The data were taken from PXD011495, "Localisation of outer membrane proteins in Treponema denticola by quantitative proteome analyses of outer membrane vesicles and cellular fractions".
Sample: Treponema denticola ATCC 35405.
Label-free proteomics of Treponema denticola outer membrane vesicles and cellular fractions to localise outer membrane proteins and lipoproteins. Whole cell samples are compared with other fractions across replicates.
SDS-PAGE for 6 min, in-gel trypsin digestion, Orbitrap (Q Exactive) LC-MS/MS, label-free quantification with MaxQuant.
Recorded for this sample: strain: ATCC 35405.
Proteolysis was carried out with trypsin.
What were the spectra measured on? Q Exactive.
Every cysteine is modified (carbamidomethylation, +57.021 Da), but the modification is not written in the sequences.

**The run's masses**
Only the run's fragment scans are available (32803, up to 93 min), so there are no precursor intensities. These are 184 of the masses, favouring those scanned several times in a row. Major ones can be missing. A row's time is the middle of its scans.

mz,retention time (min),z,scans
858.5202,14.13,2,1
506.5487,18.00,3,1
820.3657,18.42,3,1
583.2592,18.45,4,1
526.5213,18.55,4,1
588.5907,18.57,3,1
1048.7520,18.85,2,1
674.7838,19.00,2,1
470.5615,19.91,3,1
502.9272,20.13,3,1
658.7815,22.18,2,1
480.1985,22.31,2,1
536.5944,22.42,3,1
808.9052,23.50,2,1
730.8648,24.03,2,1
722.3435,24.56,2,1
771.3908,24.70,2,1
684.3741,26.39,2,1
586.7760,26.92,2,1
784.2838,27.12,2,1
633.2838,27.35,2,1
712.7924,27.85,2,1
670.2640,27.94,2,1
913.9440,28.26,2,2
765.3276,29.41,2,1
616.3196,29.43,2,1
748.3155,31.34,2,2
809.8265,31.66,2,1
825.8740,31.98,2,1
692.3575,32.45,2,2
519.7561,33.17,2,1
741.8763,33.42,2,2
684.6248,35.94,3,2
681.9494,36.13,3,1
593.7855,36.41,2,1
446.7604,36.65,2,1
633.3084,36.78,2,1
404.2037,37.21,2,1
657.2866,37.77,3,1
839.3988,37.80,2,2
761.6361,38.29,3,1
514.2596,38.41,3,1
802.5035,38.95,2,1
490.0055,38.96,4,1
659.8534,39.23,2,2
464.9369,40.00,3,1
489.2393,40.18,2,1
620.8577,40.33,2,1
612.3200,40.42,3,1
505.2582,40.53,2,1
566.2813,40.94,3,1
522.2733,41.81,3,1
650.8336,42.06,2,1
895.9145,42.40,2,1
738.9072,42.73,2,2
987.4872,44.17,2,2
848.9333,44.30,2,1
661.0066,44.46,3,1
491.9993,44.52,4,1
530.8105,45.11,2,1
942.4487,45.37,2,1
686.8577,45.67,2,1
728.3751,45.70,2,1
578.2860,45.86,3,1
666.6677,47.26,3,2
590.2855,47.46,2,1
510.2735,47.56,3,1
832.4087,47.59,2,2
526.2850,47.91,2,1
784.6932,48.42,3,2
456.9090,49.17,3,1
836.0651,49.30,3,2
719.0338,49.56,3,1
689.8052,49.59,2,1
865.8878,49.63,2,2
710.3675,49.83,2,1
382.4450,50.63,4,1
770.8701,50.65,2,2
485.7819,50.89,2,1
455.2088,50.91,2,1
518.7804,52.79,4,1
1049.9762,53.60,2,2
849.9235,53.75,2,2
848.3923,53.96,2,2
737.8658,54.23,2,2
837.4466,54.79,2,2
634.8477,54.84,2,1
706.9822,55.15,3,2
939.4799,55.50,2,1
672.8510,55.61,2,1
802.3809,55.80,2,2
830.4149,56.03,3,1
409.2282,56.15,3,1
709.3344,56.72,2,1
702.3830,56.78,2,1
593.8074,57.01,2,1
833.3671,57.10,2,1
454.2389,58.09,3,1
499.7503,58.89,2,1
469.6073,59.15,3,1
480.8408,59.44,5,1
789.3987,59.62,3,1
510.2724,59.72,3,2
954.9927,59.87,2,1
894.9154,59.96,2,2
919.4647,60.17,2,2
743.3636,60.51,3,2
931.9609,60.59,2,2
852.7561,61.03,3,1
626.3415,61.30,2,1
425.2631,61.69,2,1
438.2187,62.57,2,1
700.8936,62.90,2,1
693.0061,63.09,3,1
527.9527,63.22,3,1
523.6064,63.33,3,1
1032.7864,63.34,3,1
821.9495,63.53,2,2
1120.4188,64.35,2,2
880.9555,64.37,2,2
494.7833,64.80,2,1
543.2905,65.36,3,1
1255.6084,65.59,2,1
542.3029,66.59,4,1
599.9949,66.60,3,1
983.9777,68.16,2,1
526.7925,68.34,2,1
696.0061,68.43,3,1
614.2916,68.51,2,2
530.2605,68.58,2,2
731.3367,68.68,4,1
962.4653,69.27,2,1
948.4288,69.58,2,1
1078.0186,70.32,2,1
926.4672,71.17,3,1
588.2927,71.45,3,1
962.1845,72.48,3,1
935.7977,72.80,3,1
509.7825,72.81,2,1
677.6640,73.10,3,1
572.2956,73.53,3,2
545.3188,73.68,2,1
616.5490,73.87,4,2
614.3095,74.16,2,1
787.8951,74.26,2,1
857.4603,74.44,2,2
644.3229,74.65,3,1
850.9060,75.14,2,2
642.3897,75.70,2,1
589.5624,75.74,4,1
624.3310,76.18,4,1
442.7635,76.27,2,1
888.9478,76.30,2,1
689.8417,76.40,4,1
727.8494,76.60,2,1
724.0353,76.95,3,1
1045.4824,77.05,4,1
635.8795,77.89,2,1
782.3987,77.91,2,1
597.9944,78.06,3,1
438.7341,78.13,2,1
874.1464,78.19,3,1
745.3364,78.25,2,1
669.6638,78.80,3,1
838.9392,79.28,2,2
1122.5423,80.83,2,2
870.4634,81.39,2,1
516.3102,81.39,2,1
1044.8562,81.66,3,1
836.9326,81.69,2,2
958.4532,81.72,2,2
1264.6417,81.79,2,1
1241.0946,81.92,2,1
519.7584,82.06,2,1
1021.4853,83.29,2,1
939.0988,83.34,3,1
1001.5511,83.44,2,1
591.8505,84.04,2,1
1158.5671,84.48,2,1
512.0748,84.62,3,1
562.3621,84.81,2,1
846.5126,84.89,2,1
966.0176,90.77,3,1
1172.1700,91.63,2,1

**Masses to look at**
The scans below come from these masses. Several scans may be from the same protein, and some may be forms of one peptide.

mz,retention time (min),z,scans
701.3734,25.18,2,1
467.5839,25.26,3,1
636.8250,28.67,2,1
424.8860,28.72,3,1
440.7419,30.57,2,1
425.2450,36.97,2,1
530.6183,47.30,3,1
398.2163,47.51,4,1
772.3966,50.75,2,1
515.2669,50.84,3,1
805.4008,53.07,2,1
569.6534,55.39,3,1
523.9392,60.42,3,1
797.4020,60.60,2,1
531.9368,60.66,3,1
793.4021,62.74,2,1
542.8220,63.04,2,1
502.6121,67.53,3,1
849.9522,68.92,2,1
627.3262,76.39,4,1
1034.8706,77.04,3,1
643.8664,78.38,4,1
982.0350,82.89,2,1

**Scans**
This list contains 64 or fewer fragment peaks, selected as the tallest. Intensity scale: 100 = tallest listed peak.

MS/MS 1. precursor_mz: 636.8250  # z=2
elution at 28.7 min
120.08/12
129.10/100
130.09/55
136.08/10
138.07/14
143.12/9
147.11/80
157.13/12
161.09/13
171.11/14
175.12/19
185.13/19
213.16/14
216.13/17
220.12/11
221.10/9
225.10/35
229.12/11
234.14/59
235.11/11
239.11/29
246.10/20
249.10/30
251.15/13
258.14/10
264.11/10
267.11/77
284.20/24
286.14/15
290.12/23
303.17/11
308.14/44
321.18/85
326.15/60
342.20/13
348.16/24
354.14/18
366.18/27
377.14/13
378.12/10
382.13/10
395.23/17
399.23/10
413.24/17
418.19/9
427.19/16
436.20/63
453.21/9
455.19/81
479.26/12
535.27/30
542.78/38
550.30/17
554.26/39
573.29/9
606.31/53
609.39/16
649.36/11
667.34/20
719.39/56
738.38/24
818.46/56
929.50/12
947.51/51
Assignments: 147.11: y1 +K | 234.14: y2 +S | 321.18: y3 +S | 436.20: y4 +D | 535.27: y5 +V | 606.31: y6 +A | 719.39: y7 +L | 818.46: y8 +V | 947.51: y9 +E | 542.78: y10^2+ +H | 326.15: b3 +TSH | 455.19: b4 +E | 554.26: b5 +V | 667.34: b6 +L | 738.38: b7 +A | 129.10: y1-18 | 130.09: y1-17 | 216.13: y2-18 | 303.17: y3-18 | 418.19: y4-18 | 929.50: y9-18 | 308.14: b3-18 | 161.09: a2 | 427.19: a4 | 143.12: AV-28 internal | 157.13: LA-28 internal | 171.11: AV internal | 185.13: LA internal | 213.16: VL internal | 225.10: SH internal | 229.12: EV internal | 239.11: HE-28 internal | 249.10: HE-18 internal | 267.11: HE internal | 284.20: VLA internal | 286.14: AVD internal | 342.20: EVL internal | 348.16: HEV-18 internal | 354.14: SHE internal | 366.18: HEV internal | 399.23: LAVD internal | 413.24: EVLA internal | 453.21: SHEV internal | 479.26: HEVL internal
What it could be:
* TSHEVLAVDSSK - very high, 99%

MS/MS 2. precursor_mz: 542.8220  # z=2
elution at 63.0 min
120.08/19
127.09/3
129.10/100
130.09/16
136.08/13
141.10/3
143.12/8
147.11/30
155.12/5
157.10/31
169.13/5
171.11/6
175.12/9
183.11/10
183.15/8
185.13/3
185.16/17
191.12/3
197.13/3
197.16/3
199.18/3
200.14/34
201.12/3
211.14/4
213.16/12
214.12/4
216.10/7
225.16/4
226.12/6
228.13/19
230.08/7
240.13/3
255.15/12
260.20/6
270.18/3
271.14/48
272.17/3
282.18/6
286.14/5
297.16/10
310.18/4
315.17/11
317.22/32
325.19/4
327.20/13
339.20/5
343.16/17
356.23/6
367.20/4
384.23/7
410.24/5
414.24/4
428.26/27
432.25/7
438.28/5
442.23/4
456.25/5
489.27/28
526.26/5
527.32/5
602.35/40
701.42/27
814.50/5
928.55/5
Assignments: 147.11: y1 +K | 260.20: y2 +I | 317.22: y3 +G | 432.25: y4 +D | 489.27: y5 +G | 602.35: y6 +L | 701.42: y7 +V | 814.50: y8 +L | 928.55: y9 +N | 157.10: b2 +GV | 271.14: b3 +N | 384.23: b4 +L | 130.09: y1-17 | 414.24: y4-18 | 367.20: b4-17 | 129.10: a2 | 356.23: a4 | 143.12: LG-28 internal | 171.11: LG internal | 185.16: LV-28 internal | 200.14: NL-28 internal | 213.16: LV internal | 214.12: VN internal | 228.13: NL internal | 230.08: GDG internal | 270.18: VLG internal | 286.14: LGD internal | 327.20: VNL internal | 343.16: LGDG internal
What it could be:
* GVNLVLGDGIK - very high, 99%

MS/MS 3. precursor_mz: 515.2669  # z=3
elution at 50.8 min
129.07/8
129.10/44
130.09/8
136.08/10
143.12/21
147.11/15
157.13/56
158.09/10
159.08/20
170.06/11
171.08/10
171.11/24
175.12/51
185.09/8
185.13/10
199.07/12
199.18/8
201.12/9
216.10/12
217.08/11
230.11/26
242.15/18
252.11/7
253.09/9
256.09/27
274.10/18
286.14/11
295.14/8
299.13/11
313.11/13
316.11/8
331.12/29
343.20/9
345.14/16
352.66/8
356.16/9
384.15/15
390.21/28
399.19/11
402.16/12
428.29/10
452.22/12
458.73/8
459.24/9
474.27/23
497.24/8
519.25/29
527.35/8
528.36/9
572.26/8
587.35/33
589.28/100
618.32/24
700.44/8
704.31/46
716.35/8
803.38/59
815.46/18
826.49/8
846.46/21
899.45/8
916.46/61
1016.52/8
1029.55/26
Assignments: 175.12: y1 +R | 452.22: y3 +NY | 589.28: y4 +H | 295.14: y4^2+ | 704.31: y5 +D | 352.66: y5^2+ | 803.38: y6 +V | 916.46: y7 +L | 458.73: y7^2+ | 1029.55: y8 +I | 171.11: b2 +LG | 286.14: b3 +D | 158.09: y1-17 | 572.26: y4-17 | 497.24: b6-18 | 143.12: a2 | 230.11: TGA internal | 242.15: GAI internal | 256.09: GDT-18 internal | 274.10: GDT internal | 331.12: GDTG internal | 343.20: TGAI internal | 345.14: DTGA internal | 136.08: immonium Y | 459.24: y7^2+ iso1
What it could be:
* LGDTGAILVDHNYR - very high, 99%
Further peaks fit a co-eluting peptide: VSLKVPSNVVEGSAR (3+, m/z 514.63): 390.21: y4 | 428.29: b4 | 519.25: y5 | 527.35: b5 | 618.32: y6

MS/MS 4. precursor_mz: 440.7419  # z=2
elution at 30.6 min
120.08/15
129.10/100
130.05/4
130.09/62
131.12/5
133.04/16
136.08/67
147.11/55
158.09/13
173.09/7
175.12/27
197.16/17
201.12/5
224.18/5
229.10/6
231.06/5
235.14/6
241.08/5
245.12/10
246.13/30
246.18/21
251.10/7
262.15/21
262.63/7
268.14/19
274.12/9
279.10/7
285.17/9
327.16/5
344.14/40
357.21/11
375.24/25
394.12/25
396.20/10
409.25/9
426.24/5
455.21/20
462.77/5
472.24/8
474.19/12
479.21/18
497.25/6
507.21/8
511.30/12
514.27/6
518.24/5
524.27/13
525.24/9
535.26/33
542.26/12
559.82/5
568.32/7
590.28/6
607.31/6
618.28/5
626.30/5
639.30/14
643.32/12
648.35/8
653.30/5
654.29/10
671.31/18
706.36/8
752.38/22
Assignments: 147.11: y1 +K | 246.18: y2 +V | 409.25: y3 +Y | 524.27: y4 +D | 639.30: y5 +D | 752.38: y6 +L | 357.21: b3 +KLD | 472.24: b4 +D | 129.10: y1-18 | 130.09: y1-17 | 224.18: b2-18 | 455.21: b4-17 | 618.28: b5-17 | 344.14: LDD internal | 394.12: DDY internal | 136.08: immonium Y
What it could be:
* KLDDYVK - very high, 99%

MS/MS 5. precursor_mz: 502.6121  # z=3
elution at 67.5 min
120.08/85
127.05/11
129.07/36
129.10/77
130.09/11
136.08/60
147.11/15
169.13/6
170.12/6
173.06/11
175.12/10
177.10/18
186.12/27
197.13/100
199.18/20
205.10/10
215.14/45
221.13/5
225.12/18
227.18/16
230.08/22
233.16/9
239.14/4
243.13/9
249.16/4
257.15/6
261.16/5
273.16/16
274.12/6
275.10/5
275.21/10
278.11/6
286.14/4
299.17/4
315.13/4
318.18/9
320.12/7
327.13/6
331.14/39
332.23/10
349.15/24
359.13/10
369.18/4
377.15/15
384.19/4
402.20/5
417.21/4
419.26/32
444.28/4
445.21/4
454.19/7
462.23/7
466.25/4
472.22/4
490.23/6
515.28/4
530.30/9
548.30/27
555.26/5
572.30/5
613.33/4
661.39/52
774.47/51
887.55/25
Assignments: 147.11: y1 +K | 275.21: y2 +K | 332.23: y3 +G | 419.26: y4 +S | 548.30: y5 +E | 661.39: y6 +L | 774.47: y7 +I | 887.55: y8 +I | 444.28: y8^2+ | 243.13: b2 +EI | 129.10: y1-18 | 130.09: y1-17 | 530.30: y5-18 | 225.12: b2-18 | 454.19: b5-18 | 215.14: a2 | 230.08: GDG internal | 273.16: SGK internal | 286.14: IGD internal | 318.18: GFI internal | 320.12: DGF internal | 377.15: GDGF internal | 402.20: ESGK internal | 120.08: immonium F
What it could be:
* EIGDGFIILESGKK - very high, 99%

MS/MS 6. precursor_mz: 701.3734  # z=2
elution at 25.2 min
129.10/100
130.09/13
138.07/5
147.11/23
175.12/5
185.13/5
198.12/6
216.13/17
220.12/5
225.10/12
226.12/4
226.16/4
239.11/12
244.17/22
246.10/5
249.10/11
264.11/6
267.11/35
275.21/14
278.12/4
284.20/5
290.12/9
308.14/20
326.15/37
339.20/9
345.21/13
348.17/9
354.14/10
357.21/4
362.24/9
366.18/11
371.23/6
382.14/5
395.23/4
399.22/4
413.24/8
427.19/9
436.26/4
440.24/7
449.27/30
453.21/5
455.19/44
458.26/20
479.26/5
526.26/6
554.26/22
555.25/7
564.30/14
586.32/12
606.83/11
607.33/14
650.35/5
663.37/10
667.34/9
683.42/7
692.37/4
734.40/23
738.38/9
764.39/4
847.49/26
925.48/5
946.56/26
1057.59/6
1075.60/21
Assignments: 147.11: y1 +K | 275.21: y2 +K | 362.24: y3 +S | 449.27: y4 +S | 564.30: y5 +D | 663.37: y6 +V | 734.40: y7 +A | 847.49: y8 +L | 946.56: y9 +V | 1075.60: y10 +E | 606.83: y11^2+ +H | 650.35: y12^2+ +S | 326.15: b3 +TSH | 455.19: b4 +E | 554.26: b5 +V | 667.34: b6 +L | 738.38: b7 +A | 129.10: y1-18 | 130.09: y1-17 | 345.21: y3-17 | 1057.59: y10-18 | 308.14: b3-18 | 427.19: a4 | 526.26: a5 | 692.37: parent-17^2+ | 185.13: LA internal | 198.12: SK-18 internal | 216.13: SK internal | 225.10: SH internal | 239.11: HE-28 internal | 249.10: HE-18 internal | 267.11: HE internal | 284.20: VLA internal | 348.17: HEV-18 internal | 354.14: SHE internal | 366.18: HEV internal | 399.22: LAVD internal | 413.24: EVLA internal | 453.21: SHEV internal | 479.26: HEVL internal | 607.33: y11^2+ iso1
What it could be:
* TSHEVLAVDSSKK isolated at M+1 - very high, 99%

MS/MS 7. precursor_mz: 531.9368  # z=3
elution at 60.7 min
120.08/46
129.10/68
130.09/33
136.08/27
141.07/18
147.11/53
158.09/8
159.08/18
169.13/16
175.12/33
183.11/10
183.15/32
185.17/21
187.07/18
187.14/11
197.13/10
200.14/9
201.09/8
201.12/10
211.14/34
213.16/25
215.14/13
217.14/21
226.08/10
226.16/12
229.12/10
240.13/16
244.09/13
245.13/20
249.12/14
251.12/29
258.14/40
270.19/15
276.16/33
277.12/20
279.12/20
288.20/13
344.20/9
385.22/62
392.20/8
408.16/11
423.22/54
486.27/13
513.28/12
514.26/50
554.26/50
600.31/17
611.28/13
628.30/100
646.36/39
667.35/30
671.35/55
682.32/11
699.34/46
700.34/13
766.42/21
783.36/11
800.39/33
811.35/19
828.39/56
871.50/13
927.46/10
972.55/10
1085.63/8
Assignments: 147.11: y1 +K | 276.16: y2 +E | 423.22: y3 +F | 554.26: y4 +M | 667.35: y5 +I | 766.42: y6 +V | 270.19: b2 +RL | 385.22: b3 +D | 514.26: b4 +E | 628.30: b5 +N | 699.34: b6 +A | 828.39: b7 +E | 927.46: b8 +V | 129.10: y1-18 | 130.09: y1-17 | 258.14: y2-18 | 249.12: b4-17^2+ | 611.28: b5-17 | 682.32: b6-17 | 811.35: b7-17 | 486.27: a4 | 600.31: a5 | 671.35: a6 | 800.39: a7 | 185.17: VI-28 internal | 201.09: AE internal | 201.12: LD-28 internal | 213.16: VI internal | 217.14: IM-28 internal | 226.08: EN-18 internal | 229.12: LD internal | 244.09: EN internal | 245.13: IM internal | 251.12: MF-28 internal | 277.12: FE internal | 279.12: MF internal | 344.20: VIM internal | 392.20: IMF internal | 408.16: MFE internal | 120.08: immonium F
What it could be:
* RLDENAEVIMFEK - very high, 99%
Further peaks fit a co-eluting peptide: GELPLITPKPPAAYK (3+, m/z 532.31): 187.07: b2 | 646.36: y6 | 871.50: y8 | 972.55: y9 | 1085.63: y10

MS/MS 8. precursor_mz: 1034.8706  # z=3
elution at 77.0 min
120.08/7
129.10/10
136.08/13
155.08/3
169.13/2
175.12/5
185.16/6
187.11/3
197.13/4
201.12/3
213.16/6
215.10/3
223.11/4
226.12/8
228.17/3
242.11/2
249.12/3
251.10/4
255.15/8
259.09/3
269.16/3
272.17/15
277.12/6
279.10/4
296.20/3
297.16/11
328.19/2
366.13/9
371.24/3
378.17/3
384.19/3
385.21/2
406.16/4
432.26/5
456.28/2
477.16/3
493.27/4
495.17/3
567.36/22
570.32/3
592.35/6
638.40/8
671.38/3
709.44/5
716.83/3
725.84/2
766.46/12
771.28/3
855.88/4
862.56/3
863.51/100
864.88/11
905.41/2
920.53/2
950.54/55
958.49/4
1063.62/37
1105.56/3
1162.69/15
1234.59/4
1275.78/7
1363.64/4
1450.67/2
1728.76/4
Assignments: 175.12: y1 +R | 272.17: y2 +P | 371.24: y3 +V | 567.36: y5 +PV | 638.40: y6 +A | 709.44: y7 +A | 766.46: y8 +G | 863.51: y9 +P | 432.26: y9^2+ | 950.54: y10 +S | 1063.62: y11 +L | 1162.69: y12 +V | 1275.78: y13 +L | 228.17: b2 +VK | 456.28: b4 +DL | 570.32: b5 +N | 671.38: b6 +T | 958.49: b9 +GTE | 1105.56: b10 +F | 1234.59: b11 +E | 1363.64: b12 +E | 1450.67: b13 +S | 725.84: b13^2+ | 1728.76: b15 +YD | 864.88: b15^2+ | 255.15: y2-17 | 716.83: b13-18^2+ | 855.88: b15-18^2+ | 905.41: b16-18^2+ | 155.08: PG internal | 169.13: PV-28 internal | 185.16: VL-28 internal | 187.11: DV-28 internal | 197.13: PV internal | 201.12: LS internal | 213.16: VL internal | 215.10: DV internal | 223.11: SY-28 internal | 226.12: PGA internal | 242.11: SPG internal | 249.12: EF-28 internal | 251.10: SY internal | 277.12: EF internal | 279.10: YD internal | 296.20: PVV internal | 297.16: PGAA internal | 328.19: DVL internal | 366.13: SYD internal | 378.17: TEF internal | 406.16: EFE internal | 493.27: PGAAPV internal | 495.17: ESYD internal | 120.08: immonium F | 136.08: immonium Y
What it could be:
* VKDLNTGTEFEESYDVLVLSPGAAPVVPR - very high, 99%

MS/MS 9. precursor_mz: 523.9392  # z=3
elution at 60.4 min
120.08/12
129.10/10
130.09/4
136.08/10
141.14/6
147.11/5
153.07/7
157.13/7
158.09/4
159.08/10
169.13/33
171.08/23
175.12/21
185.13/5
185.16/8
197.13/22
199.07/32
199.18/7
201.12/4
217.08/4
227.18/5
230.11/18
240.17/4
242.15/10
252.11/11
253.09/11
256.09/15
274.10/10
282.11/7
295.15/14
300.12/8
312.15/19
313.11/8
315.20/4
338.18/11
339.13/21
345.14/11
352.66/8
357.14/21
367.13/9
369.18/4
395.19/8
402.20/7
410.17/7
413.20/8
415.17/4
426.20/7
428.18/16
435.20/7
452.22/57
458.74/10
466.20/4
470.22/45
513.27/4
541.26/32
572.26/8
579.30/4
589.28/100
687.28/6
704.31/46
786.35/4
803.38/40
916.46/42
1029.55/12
Relative to scan 3, this peptide measures about 26.02 Da heavier. Shared peaks include that scan's y4, y4^2+, y5, y5^2+, y6, y7, y7^2+ and y8. Shifted by that mass: scan 3's b2 to 197.13, b3 to 312.15.
Assignments: 175.12: y1 +R | 338.18: y2 +Y | 589.28: y4 +HN | 295.15: y4^2+ | 704.31: y5 +D | 352.66: y5^2+ | 803.38: y6 +V | 402.20: y6^2+ | 916.46: y7 +L | 458.74: y7^2+ | 1029.55: y8 +I | 197.13: b2 +[Delta:H(2)C(2)]-LG | 312.15: b3 +D | 413.20: b4 +T | 470.22: b5 +G | 541.26: b6 +A | 158.09: y1-17 | 435.20: y3-17 | 572.26: y4-17 | 687.28: y5-17 | 786.35: y6-17 | 395.19: b4-18 | 169.13: a2 | 513.27: a6 | 157.13: AI-28 internal | 159.08: TG internal | 185.13: AI internal | 199.07: DT-18 internal | 199.18: IL-28 internal | 217.08: DT internal | 227.18: IL internal | 230.11: TGA internal | 242.15: GAI internal | 252.11: HN internal | 253.09: DH internal | 256.09: GDT-18 internal | 274.10: GDT internal | 345.14: DTGA internal | 367.13: DHN internal | 415.17: HNY internal | 466.20: VDHN internal | 136.08: immonium Y
What it could be:
* [Delta:H(2)C(2)]-LGDTGAILVDHNYR - high, 90%

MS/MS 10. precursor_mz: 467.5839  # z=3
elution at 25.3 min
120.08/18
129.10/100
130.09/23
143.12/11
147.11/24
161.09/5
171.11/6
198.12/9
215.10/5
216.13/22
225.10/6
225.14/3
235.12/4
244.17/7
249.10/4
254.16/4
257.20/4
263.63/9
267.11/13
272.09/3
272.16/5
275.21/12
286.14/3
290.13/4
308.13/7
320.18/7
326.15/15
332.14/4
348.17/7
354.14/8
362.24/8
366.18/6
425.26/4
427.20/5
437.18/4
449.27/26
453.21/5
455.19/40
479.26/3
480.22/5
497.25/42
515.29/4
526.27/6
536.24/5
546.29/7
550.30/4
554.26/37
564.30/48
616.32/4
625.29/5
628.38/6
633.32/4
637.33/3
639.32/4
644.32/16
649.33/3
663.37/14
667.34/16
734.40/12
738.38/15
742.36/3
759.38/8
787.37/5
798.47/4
Compared with scan 1, the neutral mass is about 128.09 Da heavier. Shared peaks include scan 1's b3, b4, b5, b6, b7 and y1. Moved by the same mass: scan 1's y2 to 362.24 (y3 here), y3 to 449.27 (y4 here), y4 to 564.30 (y5 here), y5 to 663.37 (y6 here), y6 to 734.40 (y7 here).
Assignments: 147.11: y1 +K | 275.21: y2 +K | 362.24: y3 +S | 449.27: y4 +S | 225.14: y4^2+ | 564.30: y5 +D | 663.37: y6 +V | 734.40: y7 +A | 326.15: b3 +TSH | 455.19: b4 +E | 554.26: b5 +V | 667.34: b6 +L | 738.38: b7 +A | 129.10: y1-18 | 130.09: y1-17 | 257.20: y2-18 | 216.13: y4-18^2+ | 546.29: y5-18 | 308.13: b3-18 | 437.18: b4-18 | 536.24: b5-18 | 649.33: b6-18 | 161.09: a2 | 427.20: a4 | 143.12: AV-28 internal | 171.11: AV internal | 215.10: VD internal | 225.10: SH internal | 249.10: HE-18 internal | 267.11: HE internal | 286.14: AVD internal | 348.17: HEV-18 internal | 354.14: SHE internal | 366.18: HEV internal | 453.21: SHEV internal | 479.26: HEVL internal
What it could be:
* TSHEVLAVDSSKK - very high, 99%

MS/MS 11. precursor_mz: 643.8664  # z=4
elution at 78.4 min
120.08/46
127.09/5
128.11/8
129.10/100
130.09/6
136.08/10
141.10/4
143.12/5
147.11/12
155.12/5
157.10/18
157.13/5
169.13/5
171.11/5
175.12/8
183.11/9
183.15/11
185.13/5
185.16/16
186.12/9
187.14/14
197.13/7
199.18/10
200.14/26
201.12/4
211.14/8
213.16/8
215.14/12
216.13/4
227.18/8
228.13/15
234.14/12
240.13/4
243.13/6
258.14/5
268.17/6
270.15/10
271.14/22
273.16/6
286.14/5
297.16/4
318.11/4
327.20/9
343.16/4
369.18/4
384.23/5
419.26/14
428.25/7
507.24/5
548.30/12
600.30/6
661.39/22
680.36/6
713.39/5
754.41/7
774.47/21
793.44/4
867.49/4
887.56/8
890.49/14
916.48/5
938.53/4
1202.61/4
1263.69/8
Assignments: 147.11: y1 +K | 419.26: y4 +SGK | 548.30: y5 +E | 661.39: y6 +L | 774.47: y7 +I | 887.56: y8 +I | 1263.69: y12 | 157.10: b2 +GV | 271.14: b3 +N | 384.23: b4 +L | 938.53: b10 | 130.09: y1-17 | 890.49: b18-18^2+ | 129.10: a2 | 143.12: LG-28 internal | 171.11: LG internal | 185.16: LV-28 internal | 186.12: GK internal | 199.18: II-28 internal | 200.14: NL-28 internal | 213.16: LV internal | 215.14: EI-28 internal | 227.18: II internal | 228.13: NL internal | 240.13: KE-18 internal | 243.13: EI internal | 258.14: KE internal | 273.16: SGK internal | 286.14: LGD internal | 327.20: VNL internal | 343.16: LGDG internal | 428.25: GIKE internal | 120.08: immonium F
What it could be:
* GVNLVLGDGIKEIGDGFIILESGKK isolated at M+1 - high, 90%

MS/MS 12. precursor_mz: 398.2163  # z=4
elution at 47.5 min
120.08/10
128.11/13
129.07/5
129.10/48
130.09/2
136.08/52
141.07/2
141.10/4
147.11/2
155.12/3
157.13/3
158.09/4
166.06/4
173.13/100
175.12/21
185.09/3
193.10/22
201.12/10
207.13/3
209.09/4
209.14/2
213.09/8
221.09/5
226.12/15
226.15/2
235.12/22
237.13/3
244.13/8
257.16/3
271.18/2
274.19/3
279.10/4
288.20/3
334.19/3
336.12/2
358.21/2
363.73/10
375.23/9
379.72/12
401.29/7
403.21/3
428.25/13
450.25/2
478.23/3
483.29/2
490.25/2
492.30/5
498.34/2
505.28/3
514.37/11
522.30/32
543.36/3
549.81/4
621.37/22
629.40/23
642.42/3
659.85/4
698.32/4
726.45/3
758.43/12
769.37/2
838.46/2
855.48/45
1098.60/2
Assignments: 175.12: y1 +R | 274.19: y2 +V | 375.23: y3 +T | 522.30: y4 +F | 621.37: y5 +V | 758.43: y6 +H | 379.72: y6^2+ | 855.48: y7 +P | 428.25: y7^2+ | 492.30: y8^2+ +K | 1098.60: y9 +D | 549.81: y9^2+ | 659.85: y11^2+ +GY | 201.12: b2 +SI | 158.09: y1-17 | 257.16: y2-17 | 358.21: y3-17 | 505.28: y4-17 | 838.46: y7-17 | 483.29: y8-18^2+ | 173.13: a2 | 129.07: AG internal | 193.10: GY-28 internal | 207.13: PH-28 internal | 209.14: HV-28 internal | 221.09: GY internal | 226.15: KP internal | 235.12: PH internal | 237.13: HV internal | 244.13: DK internal | 279.10: YD internal | 334.19: PHV internal | 336.12: GYD internal | 120.08: immonium F | 136.08: immonium Y
What it could be:
* SIAGYDKPHVFTVR - very high, 99%

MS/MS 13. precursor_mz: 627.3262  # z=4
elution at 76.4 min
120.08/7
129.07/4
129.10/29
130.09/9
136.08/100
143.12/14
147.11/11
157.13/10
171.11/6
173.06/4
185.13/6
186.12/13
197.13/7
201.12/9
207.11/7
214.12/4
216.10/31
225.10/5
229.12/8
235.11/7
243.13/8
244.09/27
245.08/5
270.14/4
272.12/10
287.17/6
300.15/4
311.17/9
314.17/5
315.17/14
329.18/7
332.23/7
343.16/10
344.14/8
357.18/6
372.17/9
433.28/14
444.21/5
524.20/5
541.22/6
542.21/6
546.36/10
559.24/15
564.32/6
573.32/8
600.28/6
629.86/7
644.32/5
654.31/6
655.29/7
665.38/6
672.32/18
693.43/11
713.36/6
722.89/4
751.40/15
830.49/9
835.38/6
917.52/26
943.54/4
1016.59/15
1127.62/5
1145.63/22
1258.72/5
Assignments: 147.11: y1 +K | 332.23: y3 +GK | 433.28: y4 +T | 546.36: y5 +I | 693.43: y6 +F | 830.49: y7 +H | 917.52: y8 +S | 1016.59: y9 +V | 1145.63: y10 +E | 573.32: y10^2+ | 1258.72: y11 +I | 629.86: y11^2+ | 665.38: y12^2+ +A | 722.89: y13^2+ +D | 751.40: y14^2+ +G | 216.10: b2 +TN | 315.17: b3 +V | 444.21: b4 +E | 559.24: b5 +D | 672.32: b6 +I | 835.38: b7 +Y | 129.10: y1-18 | 130.09: y1-17 | 1127.62: y10-18 | 564.32: y10-18^2+ | 541.22: b5-18 | 542.21: b5-17 | 654.31: b6-18 | 655.29: b6-17 | 287.17: a3 | 644.32: a6 | 143.12: AV-28 internal | 157.13: AI-28 internal | 171.11: AV internal | 173.06: GD internal | 185.13: AI internal | 186.12: GK internal | 201.12: VE-28 internal | 207.11: YA-28 internal | 214.12: NV internal | 225.10: SH internal | 229.12: VE internal | 235.11: YA internal | 243.13: IE internal | 244.09: GDA internal | 245.08: ED internal | 272.12: VGD internal | 300.15: DAI internal | 314.17: AIE internal | 343.16: NVE internal | 344.14: VED internal | 357.18: GDAI internal | 372.17: SHF internal | 120.08: immonium F | 136.08: immonium Y
What it could be:
* TNVEDIYAVGDAIEVSHFITGKK - very high, 99%

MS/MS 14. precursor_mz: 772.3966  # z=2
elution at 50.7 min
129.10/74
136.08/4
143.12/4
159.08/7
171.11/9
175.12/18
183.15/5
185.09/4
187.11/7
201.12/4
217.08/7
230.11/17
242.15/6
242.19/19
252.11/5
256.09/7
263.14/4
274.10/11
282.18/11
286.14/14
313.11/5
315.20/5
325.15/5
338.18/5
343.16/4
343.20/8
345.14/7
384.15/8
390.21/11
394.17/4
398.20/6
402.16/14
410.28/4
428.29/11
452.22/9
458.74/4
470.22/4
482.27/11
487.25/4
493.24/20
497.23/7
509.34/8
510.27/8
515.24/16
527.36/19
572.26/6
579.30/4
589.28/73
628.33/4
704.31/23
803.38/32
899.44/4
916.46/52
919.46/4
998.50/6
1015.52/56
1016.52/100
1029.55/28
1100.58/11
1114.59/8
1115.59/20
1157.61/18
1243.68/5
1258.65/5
Same neutral mass as scan 3, at another charge and at about the same time. Shared peaks include scan 3's y1, y3, y4, y5, y6, y7, y7^2+ and y8.
Assignments: 175.12: y1 +R | 338.18: y2 +Y | 452.22: y3 +N | 589.28: y4 +H | 704.31: y5 +D | 803.38: y6 +V | 916.46: y7 +L | 458.74: y7^2+ | 1029.55: y8 +I | 1100.58: y9 +A | 1157.61: y10 +G | 579.30: y10^2+ | 1258.65: y11 +T | 171.11: b2 +LG | 286.14: b3 +D | 515.24: b6 +TGA | 628.33: b7 +I | 572.26: y4-17 | 899.44: y7-17 | 497.23: b6-18 | 143.12: a2 | 487.25: a6 | 230.11: TGA internal | 242.15: GAI internal | 256.09: GDT-18 internal | 274.10: GDT internal | 343.20: TGAI internal | 345.14: DTGA internal | 136.08: immonium Y
What it could be:
* LGDTGAILVDHNYR - very high, 99%
Further peaks fit a co-eluting peptide: VSLKVPSNVVEGSAR (2+, m/z 771.44): 187.11: b2 | 390.21: y4 | 428.29: b4 | 527.36: b5 | 1015.52: y10 | 1114.59: y11

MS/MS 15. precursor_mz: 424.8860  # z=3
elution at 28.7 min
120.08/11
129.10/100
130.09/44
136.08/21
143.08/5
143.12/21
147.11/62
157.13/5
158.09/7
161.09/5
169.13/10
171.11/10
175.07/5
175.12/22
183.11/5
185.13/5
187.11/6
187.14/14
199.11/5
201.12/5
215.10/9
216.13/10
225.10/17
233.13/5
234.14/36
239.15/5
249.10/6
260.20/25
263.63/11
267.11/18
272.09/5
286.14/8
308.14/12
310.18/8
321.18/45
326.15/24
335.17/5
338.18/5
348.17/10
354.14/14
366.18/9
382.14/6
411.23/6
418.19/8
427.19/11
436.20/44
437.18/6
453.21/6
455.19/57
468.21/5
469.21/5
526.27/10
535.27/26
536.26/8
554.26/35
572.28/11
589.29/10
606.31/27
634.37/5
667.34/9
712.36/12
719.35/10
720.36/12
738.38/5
The same neutral mass as scan 1, at another charge and at about the same time. The peaks in common include that scan's b6, b7, y1, y2, y3, y4, y5 and y6.
Assignments: 147.11: y1 +K | 234.14: y2 +S | 321.18: y3 +S | 161.09: y3^2+ | 436.20: y4 +D | 535.27: y5 +V | 606.31: y6 +A | 326.15: b3 +TSH | 455.19: b4 +E | 554.26: b5 +V | 667.34: b6 +L | 738.38: b7 +A | 129.10: y1-18 | 130.09: y1-17 | 216.13: y2-18 | 418.19: y4-18 | 308.14: b3-18 | 437.18: b4-18 | 427.19: a4 | 143.12: AV-28 internal | 157.13: LA-28 internal | 171.11: AV internal | 175.07: SS internal | 185.13: LA internal | 187.11: VD-28 internal | 215.10: VD internal | 225.10: SH internal | 249.10: HE-18 internal | 267.11: HE internal | 286.14: AVD internal | 348.17: HEV-18 internal | 354.14: SHE internal | 366.18: HEV internal | 453.21: SHEV internal
What it could be:
* TSHEVLAVDSSK - very high, 99%

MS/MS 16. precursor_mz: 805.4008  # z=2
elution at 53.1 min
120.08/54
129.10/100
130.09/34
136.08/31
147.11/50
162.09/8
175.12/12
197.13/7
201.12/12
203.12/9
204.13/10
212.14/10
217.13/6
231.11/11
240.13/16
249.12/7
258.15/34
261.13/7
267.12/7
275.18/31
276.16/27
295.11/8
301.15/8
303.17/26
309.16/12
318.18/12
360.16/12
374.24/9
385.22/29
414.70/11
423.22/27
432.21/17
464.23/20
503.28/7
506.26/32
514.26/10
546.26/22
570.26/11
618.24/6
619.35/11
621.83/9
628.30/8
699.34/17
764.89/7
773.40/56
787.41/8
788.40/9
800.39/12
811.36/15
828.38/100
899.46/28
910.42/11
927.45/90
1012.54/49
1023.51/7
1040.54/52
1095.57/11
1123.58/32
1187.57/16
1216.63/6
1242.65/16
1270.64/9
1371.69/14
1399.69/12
Against scan 7, this peptide measures about 16.00 Da heavier. Recurring here: that scan's b3, b5, b6, b7, b8, y1, y2 and y3. Moved by the same mass: scan 7's y4 to 570.26.
Assignments: 147.11: y1 +K | 276.16: y2 +E | 423.22: y3 +F | 570.26: y4 +M[Oxidation] | 385.22: b3 +RLD | 628.30: b5 +EN | 699.34: b6 +A | 828.38: b7 +E | 414.70: b7^2+ | 927.45: b8 +V | 464.23: b8^2+ | 1040.54: b9 +I | 1187.57: b10 +M[Oxidation] | 129.10: y1-18 | 130.09: y1-17 | 258.15: y2-18 | 506.26: y4-64 | 619.35: y5-64 | 811.36: b7-17 | 910.42: b8-17 | 1023.51: b9-17 | 1123.58: b10-64 | 1270.64: b11-64 | 1399.69: b12-64 | 800.39: a7 | 899.46: a8 | 1012.54: a9 | 773.40: parent-64^2+ | 261.13: IM[Oxidation] internal | 267.12: M[Oxidation]F-28 internal | 295.11: M[Oxidation]F internal | 120.08: immonium F
What it could be:
* RLDENAEVIM[Oxidation]FEK - very high, 99%

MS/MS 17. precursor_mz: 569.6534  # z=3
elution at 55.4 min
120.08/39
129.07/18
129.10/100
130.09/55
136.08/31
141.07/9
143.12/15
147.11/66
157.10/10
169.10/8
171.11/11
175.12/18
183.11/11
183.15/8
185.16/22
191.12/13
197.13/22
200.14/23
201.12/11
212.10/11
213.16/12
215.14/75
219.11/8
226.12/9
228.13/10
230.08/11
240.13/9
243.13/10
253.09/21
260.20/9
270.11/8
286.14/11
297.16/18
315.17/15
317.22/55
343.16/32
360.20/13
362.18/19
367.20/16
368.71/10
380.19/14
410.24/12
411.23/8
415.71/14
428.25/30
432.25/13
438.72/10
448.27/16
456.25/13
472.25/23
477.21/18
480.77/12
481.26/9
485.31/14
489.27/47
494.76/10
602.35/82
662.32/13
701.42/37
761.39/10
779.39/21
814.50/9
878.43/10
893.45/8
Compared with scan 2, the neutral mass is about 622.31 Da heavier. Recurring here: that scan's y1, y2, y3, y4, y5, y6, y7 and y8. Moved by the same mass: that scan's b3 to 893.45 (b8 here).
Assignments: 147.11: y1 +K | 260.20: y2 +I | 317.22: y3 +G | 432.25: y4 +D | 489.27: y5 +G | 602.35: y6 +L | 701.42: y7 +V | 814.50: y8 +L | 243.13: b2 +EL | 380.19: b3 +H | 893.45: b8 | 129.10: y1-18 | 130.09: y1-17 | 362.18: b3-18 | 477.21: b4-18 | 662.32: b6-18 | 761.39: b7-18 | 438.72: b8-17^2+ | 494.76: b9-18^2+ | 215.14: a2 | 143.12: LG-28 internal | 157.10: GV internal | 171.11: LG internal | 185.16: LV-28 internal | 200.14: NL-28 internal | 213.16: LV internal | 228.13: NL internal | 230.08: GDG internal | 253.09: HD internal | 286.14: LGD internal | 343.16: LGDG internal
What it could be:
* ELHDKGVNLVLGDGIK - very high, 99%

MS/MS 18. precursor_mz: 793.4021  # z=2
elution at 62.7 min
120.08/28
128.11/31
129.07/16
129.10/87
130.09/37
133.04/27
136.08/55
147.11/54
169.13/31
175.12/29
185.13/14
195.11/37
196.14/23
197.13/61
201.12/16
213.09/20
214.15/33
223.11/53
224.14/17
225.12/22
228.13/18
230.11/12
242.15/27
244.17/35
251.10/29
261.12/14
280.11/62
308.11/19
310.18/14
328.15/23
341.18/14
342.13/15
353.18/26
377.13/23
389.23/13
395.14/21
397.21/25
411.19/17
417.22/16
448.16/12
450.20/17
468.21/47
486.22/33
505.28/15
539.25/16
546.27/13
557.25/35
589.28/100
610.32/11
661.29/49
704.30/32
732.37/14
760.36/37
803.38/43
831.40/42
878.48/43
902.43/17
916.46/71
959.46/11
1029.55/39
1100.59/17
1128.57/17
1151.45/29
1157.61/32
Relative to scan 3, this peptide measures about 42.01 Da heavier. The peaks in common include scan 3's y1, y4, y6, y7 and y8. Moved by the same mass: scan 3's b3 to 328.15.
Assignments: 175.12: y1 +R | 589.28: y4 +HNY | 803.38: y6 +VD | 916.46: y7 +L | 1029.55: y8 +I | 1100.59: y9 +A | 1157.61: y10 +G | 328.15: b3 +[Acetyl]-LGD | 486.22: b5 +TG | 557.25: b6 +A | 195.11: b2-18 | 411.19: b4-18 | 468.21: b5-18 | 539.25: b6-18 | 128.11: a1 | 185.13: a2 | 230.11: TGA internal | 242.15: GAI internal | 136.08: immonium Y
What it could be:
* [Acetyl]-LGDTGAILVDHNYR - moderate, 65%

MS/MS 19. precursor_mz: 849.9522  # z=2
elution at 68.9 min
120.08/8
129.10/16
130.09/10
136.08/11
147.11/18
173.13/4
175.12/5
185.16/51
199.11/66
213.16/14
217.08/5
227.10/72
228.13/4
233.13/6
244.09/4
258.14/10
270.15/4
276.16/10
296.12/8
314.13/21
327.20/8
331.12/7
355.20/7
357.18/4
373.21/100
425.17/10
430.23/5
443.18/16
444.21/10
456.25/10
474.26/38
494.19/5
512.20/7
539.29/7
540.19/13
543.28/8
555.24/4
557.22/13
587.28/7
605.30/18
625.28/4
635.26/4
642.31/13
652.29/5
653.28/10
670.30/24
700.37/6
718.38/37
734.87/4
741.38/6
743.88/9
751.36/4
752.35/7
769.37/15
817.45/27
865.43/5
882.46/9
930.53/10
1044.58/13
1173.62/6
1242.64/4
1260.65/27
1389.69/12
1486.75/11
Assignments: 147.11: y1 +K | 276.16: y2 +E | 373.21: y3 +P | 474.26: y4 +T | 605.30: y5 +M | 718.38: y6 +L | 817.45: y7 +V | 930.53: y8 +L | 1044.58: y9 +N | 1173.62: y10 +E | 1260.65: y11 +S | 1389.69: y12 +E | 1486.75: y13 +P | 743.88: y13^2+ | 213.16: b2 +IV | 769.37: b7 | 882.46: b8 +L | 129.10: y1-18 | 130.09: y1-17 | 258.14: y2-18 | 355.20: y3-18 | 456.25: y4-18 | 587.28: y5-18 | 700.37: y6-18 | 1242.64: y11-18 | 734.87: y13-18^2+ | 751.36: b7-18 | 752.35: b7-17 | 865.43: b8-17 | 185.16: a2 | 741.38: a7 | 199.11: TP internal | 217.08: ES internal | 227.10: PE internal | 228.13: NL internal | 244.09: EN internal | 296.12: PES-18 internal | 314.13: PES internal | 327.20: NLV internal | 331.12: SEN internal | 357.18: ENL internal | 443.18: PESE internal | 444.21: SENL internal | 557.22: PESEN internal | 670.30: PESENL internal
What it could be:
* IVPESENLVLMTPEK - very high, 99%

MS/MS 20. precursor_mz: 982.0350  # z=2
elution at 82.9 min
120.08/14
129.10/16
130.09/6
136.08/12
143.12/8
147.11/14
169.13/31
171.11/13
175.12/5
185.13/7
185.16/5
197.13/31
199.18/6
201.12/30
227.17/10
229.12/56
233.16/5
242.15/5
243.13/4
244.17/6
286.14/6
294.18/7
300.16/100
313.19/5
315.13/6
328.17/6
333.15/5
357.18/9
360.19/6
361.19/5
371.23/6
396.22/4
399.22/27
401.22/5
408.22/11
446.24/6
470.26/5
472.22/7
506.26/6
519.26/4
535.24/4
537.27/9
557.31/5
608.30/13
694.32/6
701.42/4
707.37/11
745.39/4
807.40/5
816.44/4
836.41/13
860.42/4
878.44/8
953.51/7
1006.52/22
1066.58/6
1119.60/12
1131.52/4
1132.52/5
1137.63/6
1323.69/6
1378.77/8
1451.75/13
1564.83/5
Assignments: 147.11: y1 +K | 294.18: y2 +F | 408.22: y3 +N | 537.27: y4 +E | 608.30: y5 +A | 707.37: y6 +V | 836.41: y7 +E | 1006.52: y9 +GI | 1119.60: y10 +I | 1323.69: y12 +GF | 1451.75: y14 +GA | 1564.83: y15 +I | 229.12: b2 +DI | 300.16: b3 +A | 399.22: b4 +V | 129.10: y1-18 | 130.09: y1-17 | 519.26: y4-18 | 201.12: a2 | 371.23: a4 | 143.12: AV-28 internal | 171.11: AV internal | 185.13: IA internal | 242.15: IGA internal | 243.13: IE internal | 315.13: AEN internal | 333.15: GAGF internal | 120.08: immonium F
What it could be:
* DIAVIGAGFIGIEVAENFK - very high, 99%

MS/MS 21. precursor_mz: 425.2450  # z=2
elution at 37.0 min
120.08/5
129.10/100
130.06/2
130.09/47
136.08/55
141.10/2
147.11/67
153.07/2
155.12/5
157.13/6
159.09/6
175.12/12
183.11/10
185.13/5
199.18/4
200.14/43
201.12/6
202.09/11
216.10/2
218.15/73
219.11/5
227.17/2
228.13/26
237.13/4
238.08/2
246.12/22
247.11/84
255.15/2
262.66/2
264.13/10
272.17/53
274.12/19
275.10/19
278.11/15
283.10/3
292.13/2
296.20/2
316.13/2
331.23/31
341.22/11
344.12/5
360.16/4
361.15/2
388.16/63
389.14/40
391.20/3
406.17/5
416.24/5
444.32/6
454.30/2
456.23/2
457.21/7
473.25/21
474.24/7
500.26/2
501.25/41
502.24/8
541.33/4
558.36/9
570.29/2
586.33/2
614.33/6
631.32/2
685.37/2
Assignments: 147.11: y1 +K | 218.15: y2 +A | 331.23: y3 +I | 444.32: y4 +I | 558.36: y5 +N | 292.13: b2 +QY | 406.17: b3 +N | 129.10: y1-18 | 130.09: y1-17 | 200.14: y2-18 | 201.12: y2-17 | 541.33: y5-17 | 274.12: b2-18 | 275.10: b2-17 | 388.16: b3-18 | 389.14: b3-17 | 501.25: b4-18 | 614.33: b5-18 | 685.37: b6-18 | 264.13: a2 | 416.24: parent-18^2+ | 157.13: IA-28 internal | 185.13: IA internal | 199.18: II-28 internal | 227.17: II internal | 228.13: NI internal | 278.11: YN internal | 341.22: NII internal | 391.20: YNI internal | 136.08: immonium Y
What it could be:
* QYNIIAK - very high, 99%

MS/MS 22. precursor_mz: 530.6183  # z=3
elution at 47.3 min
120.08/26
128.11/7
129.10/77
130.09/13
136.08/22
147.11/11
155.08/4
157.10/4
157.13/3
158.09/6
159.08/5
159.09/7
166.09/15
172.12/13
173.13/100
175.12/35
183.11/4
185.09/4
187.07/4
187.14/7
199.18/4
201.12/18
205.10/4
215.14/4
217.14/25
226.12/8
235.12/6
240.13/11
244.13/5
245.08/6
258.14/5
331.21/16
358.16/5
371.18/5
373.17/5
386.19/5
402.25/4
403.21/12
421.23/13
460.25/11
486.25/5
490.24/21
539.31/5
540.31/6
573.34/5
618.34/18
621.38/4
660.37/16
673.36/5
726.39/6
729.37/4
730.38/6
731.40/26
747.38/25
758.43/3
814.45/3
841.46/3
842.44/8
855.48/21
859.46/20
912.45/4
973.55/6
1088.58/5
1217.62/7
Assignments: 175.12: y1 +R | 403.21: y3 +PM | 490.24: y4 +S | 618.34: y5 +K | 747.38: y6 +E | 973.55: y8 +LI | 1088.58: y9 +D | 1217.62: y10 +E | 673.36: y11^2+ +K | 730.38: b6 | 158.09: y1-17 | 386.19: y3-17 | 729.37: y6-18 | 217.14: a2 | 358.16: EDL internal | 373.17: KED internal | 486.25: LKED internal
What it could be:
* MLKEDLIEKSPMR - high, 90%

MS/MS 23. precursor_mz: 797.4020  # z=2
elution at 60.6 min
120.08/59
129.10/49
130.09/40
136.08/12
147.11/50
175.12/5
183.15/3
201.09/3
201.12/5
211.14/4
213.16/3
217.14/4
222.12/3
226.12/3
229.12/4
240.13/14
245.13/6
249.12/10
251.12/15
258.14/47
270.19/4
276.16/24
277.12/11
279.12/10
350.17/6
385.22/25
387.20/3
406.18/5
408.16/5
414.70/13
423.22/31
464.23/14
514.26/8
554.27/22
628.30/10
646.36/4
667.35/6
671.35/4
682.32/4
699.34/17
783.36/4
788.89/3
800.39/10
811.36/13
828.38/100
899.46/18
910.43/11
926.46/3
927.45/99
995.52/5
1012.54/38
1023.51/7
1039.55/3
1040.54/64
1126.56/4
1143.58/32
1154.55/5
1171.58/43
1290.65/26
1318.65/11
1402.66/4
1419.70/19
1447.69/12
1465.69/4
The same neutral mass as scan 7, in a different charge state and at about the same time. Recurring here: scan 7's b6, b7, b8, y1, y2, y3, y4 and y5.
Assignments: 147.11: y1 +K | 276.16: y2 +E | 423.22: y3 +F | 554.27: y4 +M | 667.35: y5 +I | 270.19: b2 +RL | 385.22: b3 +D | 514.26: b4 +E | 628.30: b5 +N | 699.34: b6 +A | 350.17: b6^2+ | 828.38: b7 +E | 414.70: b7^2+ | 927.45: b8 +V | 464.23: b8^2+ | 1040.54: b9 +I | 1171.58: b10 +M | 1318.65: b11 +F | 1447.69: b12 +E | 129.10: y1-18 | 130.09: y1-17 | 258.14: y2-18 | 1419.70: y12-18 | 682.32: b6-17 | 811.36: b7-17 | 406.18: b7-17^2+ | 910.43: b8-17 | 1023.51: b9-17 | 1154.55: b10-17 | 671.35: a6 | 800.39: a7 | 899.46: a8 | 1012.54: a9 | 1143.58: a10 | 1290.65: a11 | 788.89: parent-17^2+ | 201.09: AE internal | 201.12: LD-28 internal | 213.16: VI internal | 217.14: IM-28 internal | 229.12: LD internal | 245.13: IM internal | 249.12: FE-28 internal | 251.12: MF-28 internal | 277.12: FE internal | 279.12: MF internal | 408.16: MFE internal | 120.08: immonium F
What it could be:
* RLDENAEVIMFEK - very high, 99%

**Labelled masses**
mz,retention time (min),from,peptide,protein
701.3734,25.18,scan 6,TSHEVLAVDSSKK isolated at M+1,"Coenzyme A disulfide reductase, putative (Q73RD6)"
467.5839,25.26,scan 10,TSHEVLAVDSSKK,"Coenzyme A disulfide reductase, putative (Q73RD6)"
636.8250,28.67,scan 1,TSHEVLAVDSSK,"Coenzyme A disulfide reductase, putative (Q73RD6)"
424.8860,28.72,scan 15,TSHEVLAVDSSK,"Coenzyme A disulfide reductase, putative (Q73RD6)"
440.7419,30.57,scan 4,KLDDYVK,"Coenzyme A disulfide reductase, putative (Q73RD6)"
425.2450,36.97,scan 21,QYNIIAK,"Coenzyme A disulfide reductase, putative (Q73RD6)"
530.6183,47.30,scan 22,MLKEDLIEKSPMR,-
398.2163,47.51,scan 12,SIAGYDKPHVFTVR,"Coenzyme A disulfide reductase, putative (Q73RD6)"
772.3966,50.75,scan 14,LGDTGAILVDHNYR,"Coenzyme A disulfide reductase, putative (Q73RD6)"
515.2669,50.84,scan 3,LGDTGAILVDHNYR,"Coenzyme A disulfide reductase, putative (Q73RD6)"
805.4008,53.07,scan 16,RLDENAEVIM[Oxidation]FEK,"Coenzyme A disulfide reductase, putative (Q73RD6)"
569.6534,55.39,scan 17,ELHDKGVNLVLGDGIK,"Coenzyme A disulfide reductase, putative (Q73RD6)"
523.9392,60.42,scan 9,[Delta:H(2)C(2)]-LGDTGAILVDHNYR,"Coenzyme A disulfide reductase, putative (Q73RD6)"
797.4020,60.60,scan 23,RLDENAEVIMFEK,"Coenzyme A disulfide reductase, putative (Q73RD6)"
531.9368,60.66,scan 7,RLDENAEVIMFEK,"Coenzyme A disulfide reductase, putative (Q73RD6)"
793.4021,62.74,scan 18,[Acetyl]-LGDTGAILVDHNYR (uncertain),"Coenzyme A disulfide reductase, putative (Q73RD6), if the peptide is right"
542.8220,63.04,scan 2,GVNLVLGDGIK,"Coenzyme A disulfide reductase, putative (Q73RD6)"
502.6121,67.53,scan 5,EIGDGFIILESGKK,"Coenzyme A disulfide reductase, putative (Q73RD6)"
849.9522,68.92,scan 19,IVPESENLVLMTPEK,"Coenzyme A disulfide reductase, putative (Q73RD6)"
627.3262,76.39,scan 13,TNVEDIYAVGDAIEVSHFITGKK,"Coenzyme A disulfide reductase, putative (Q73RD6)"
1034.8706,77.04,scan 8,VKDLNTGTEFEESYDVLVLSPGAAPVVPR,"Coenzyme A disulfide reductase, putative (Q73RD6)"
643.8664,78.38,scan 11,GVNLVLGDGIKEIGDGFIILESGKK isolated at M+1,"Coenzyme A disulfide reductase, putative (Q73RD6)"
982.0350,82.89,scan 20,DIAVIGAGFIGIEVAENFK,"Coenzyme A disulfide reductase, putative (Q73RD6)"

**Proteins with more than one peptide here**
- Scans 1, 2, 3, 4, 5, 6, 7, 8, 9, 10, 11, 12, 13, 14, 15, 16, 17, 19, 20, 21 and 23: 15 peptides of Coenzyme A disulfide reductase, putative (TDE_0153, Q73RD6). These scans cover residues 23-35, 53-67, 71-90, 94-136, 143-149, 155-173, 203-232 and 258-294 of its 565 residues. Scan 18 may belong here too.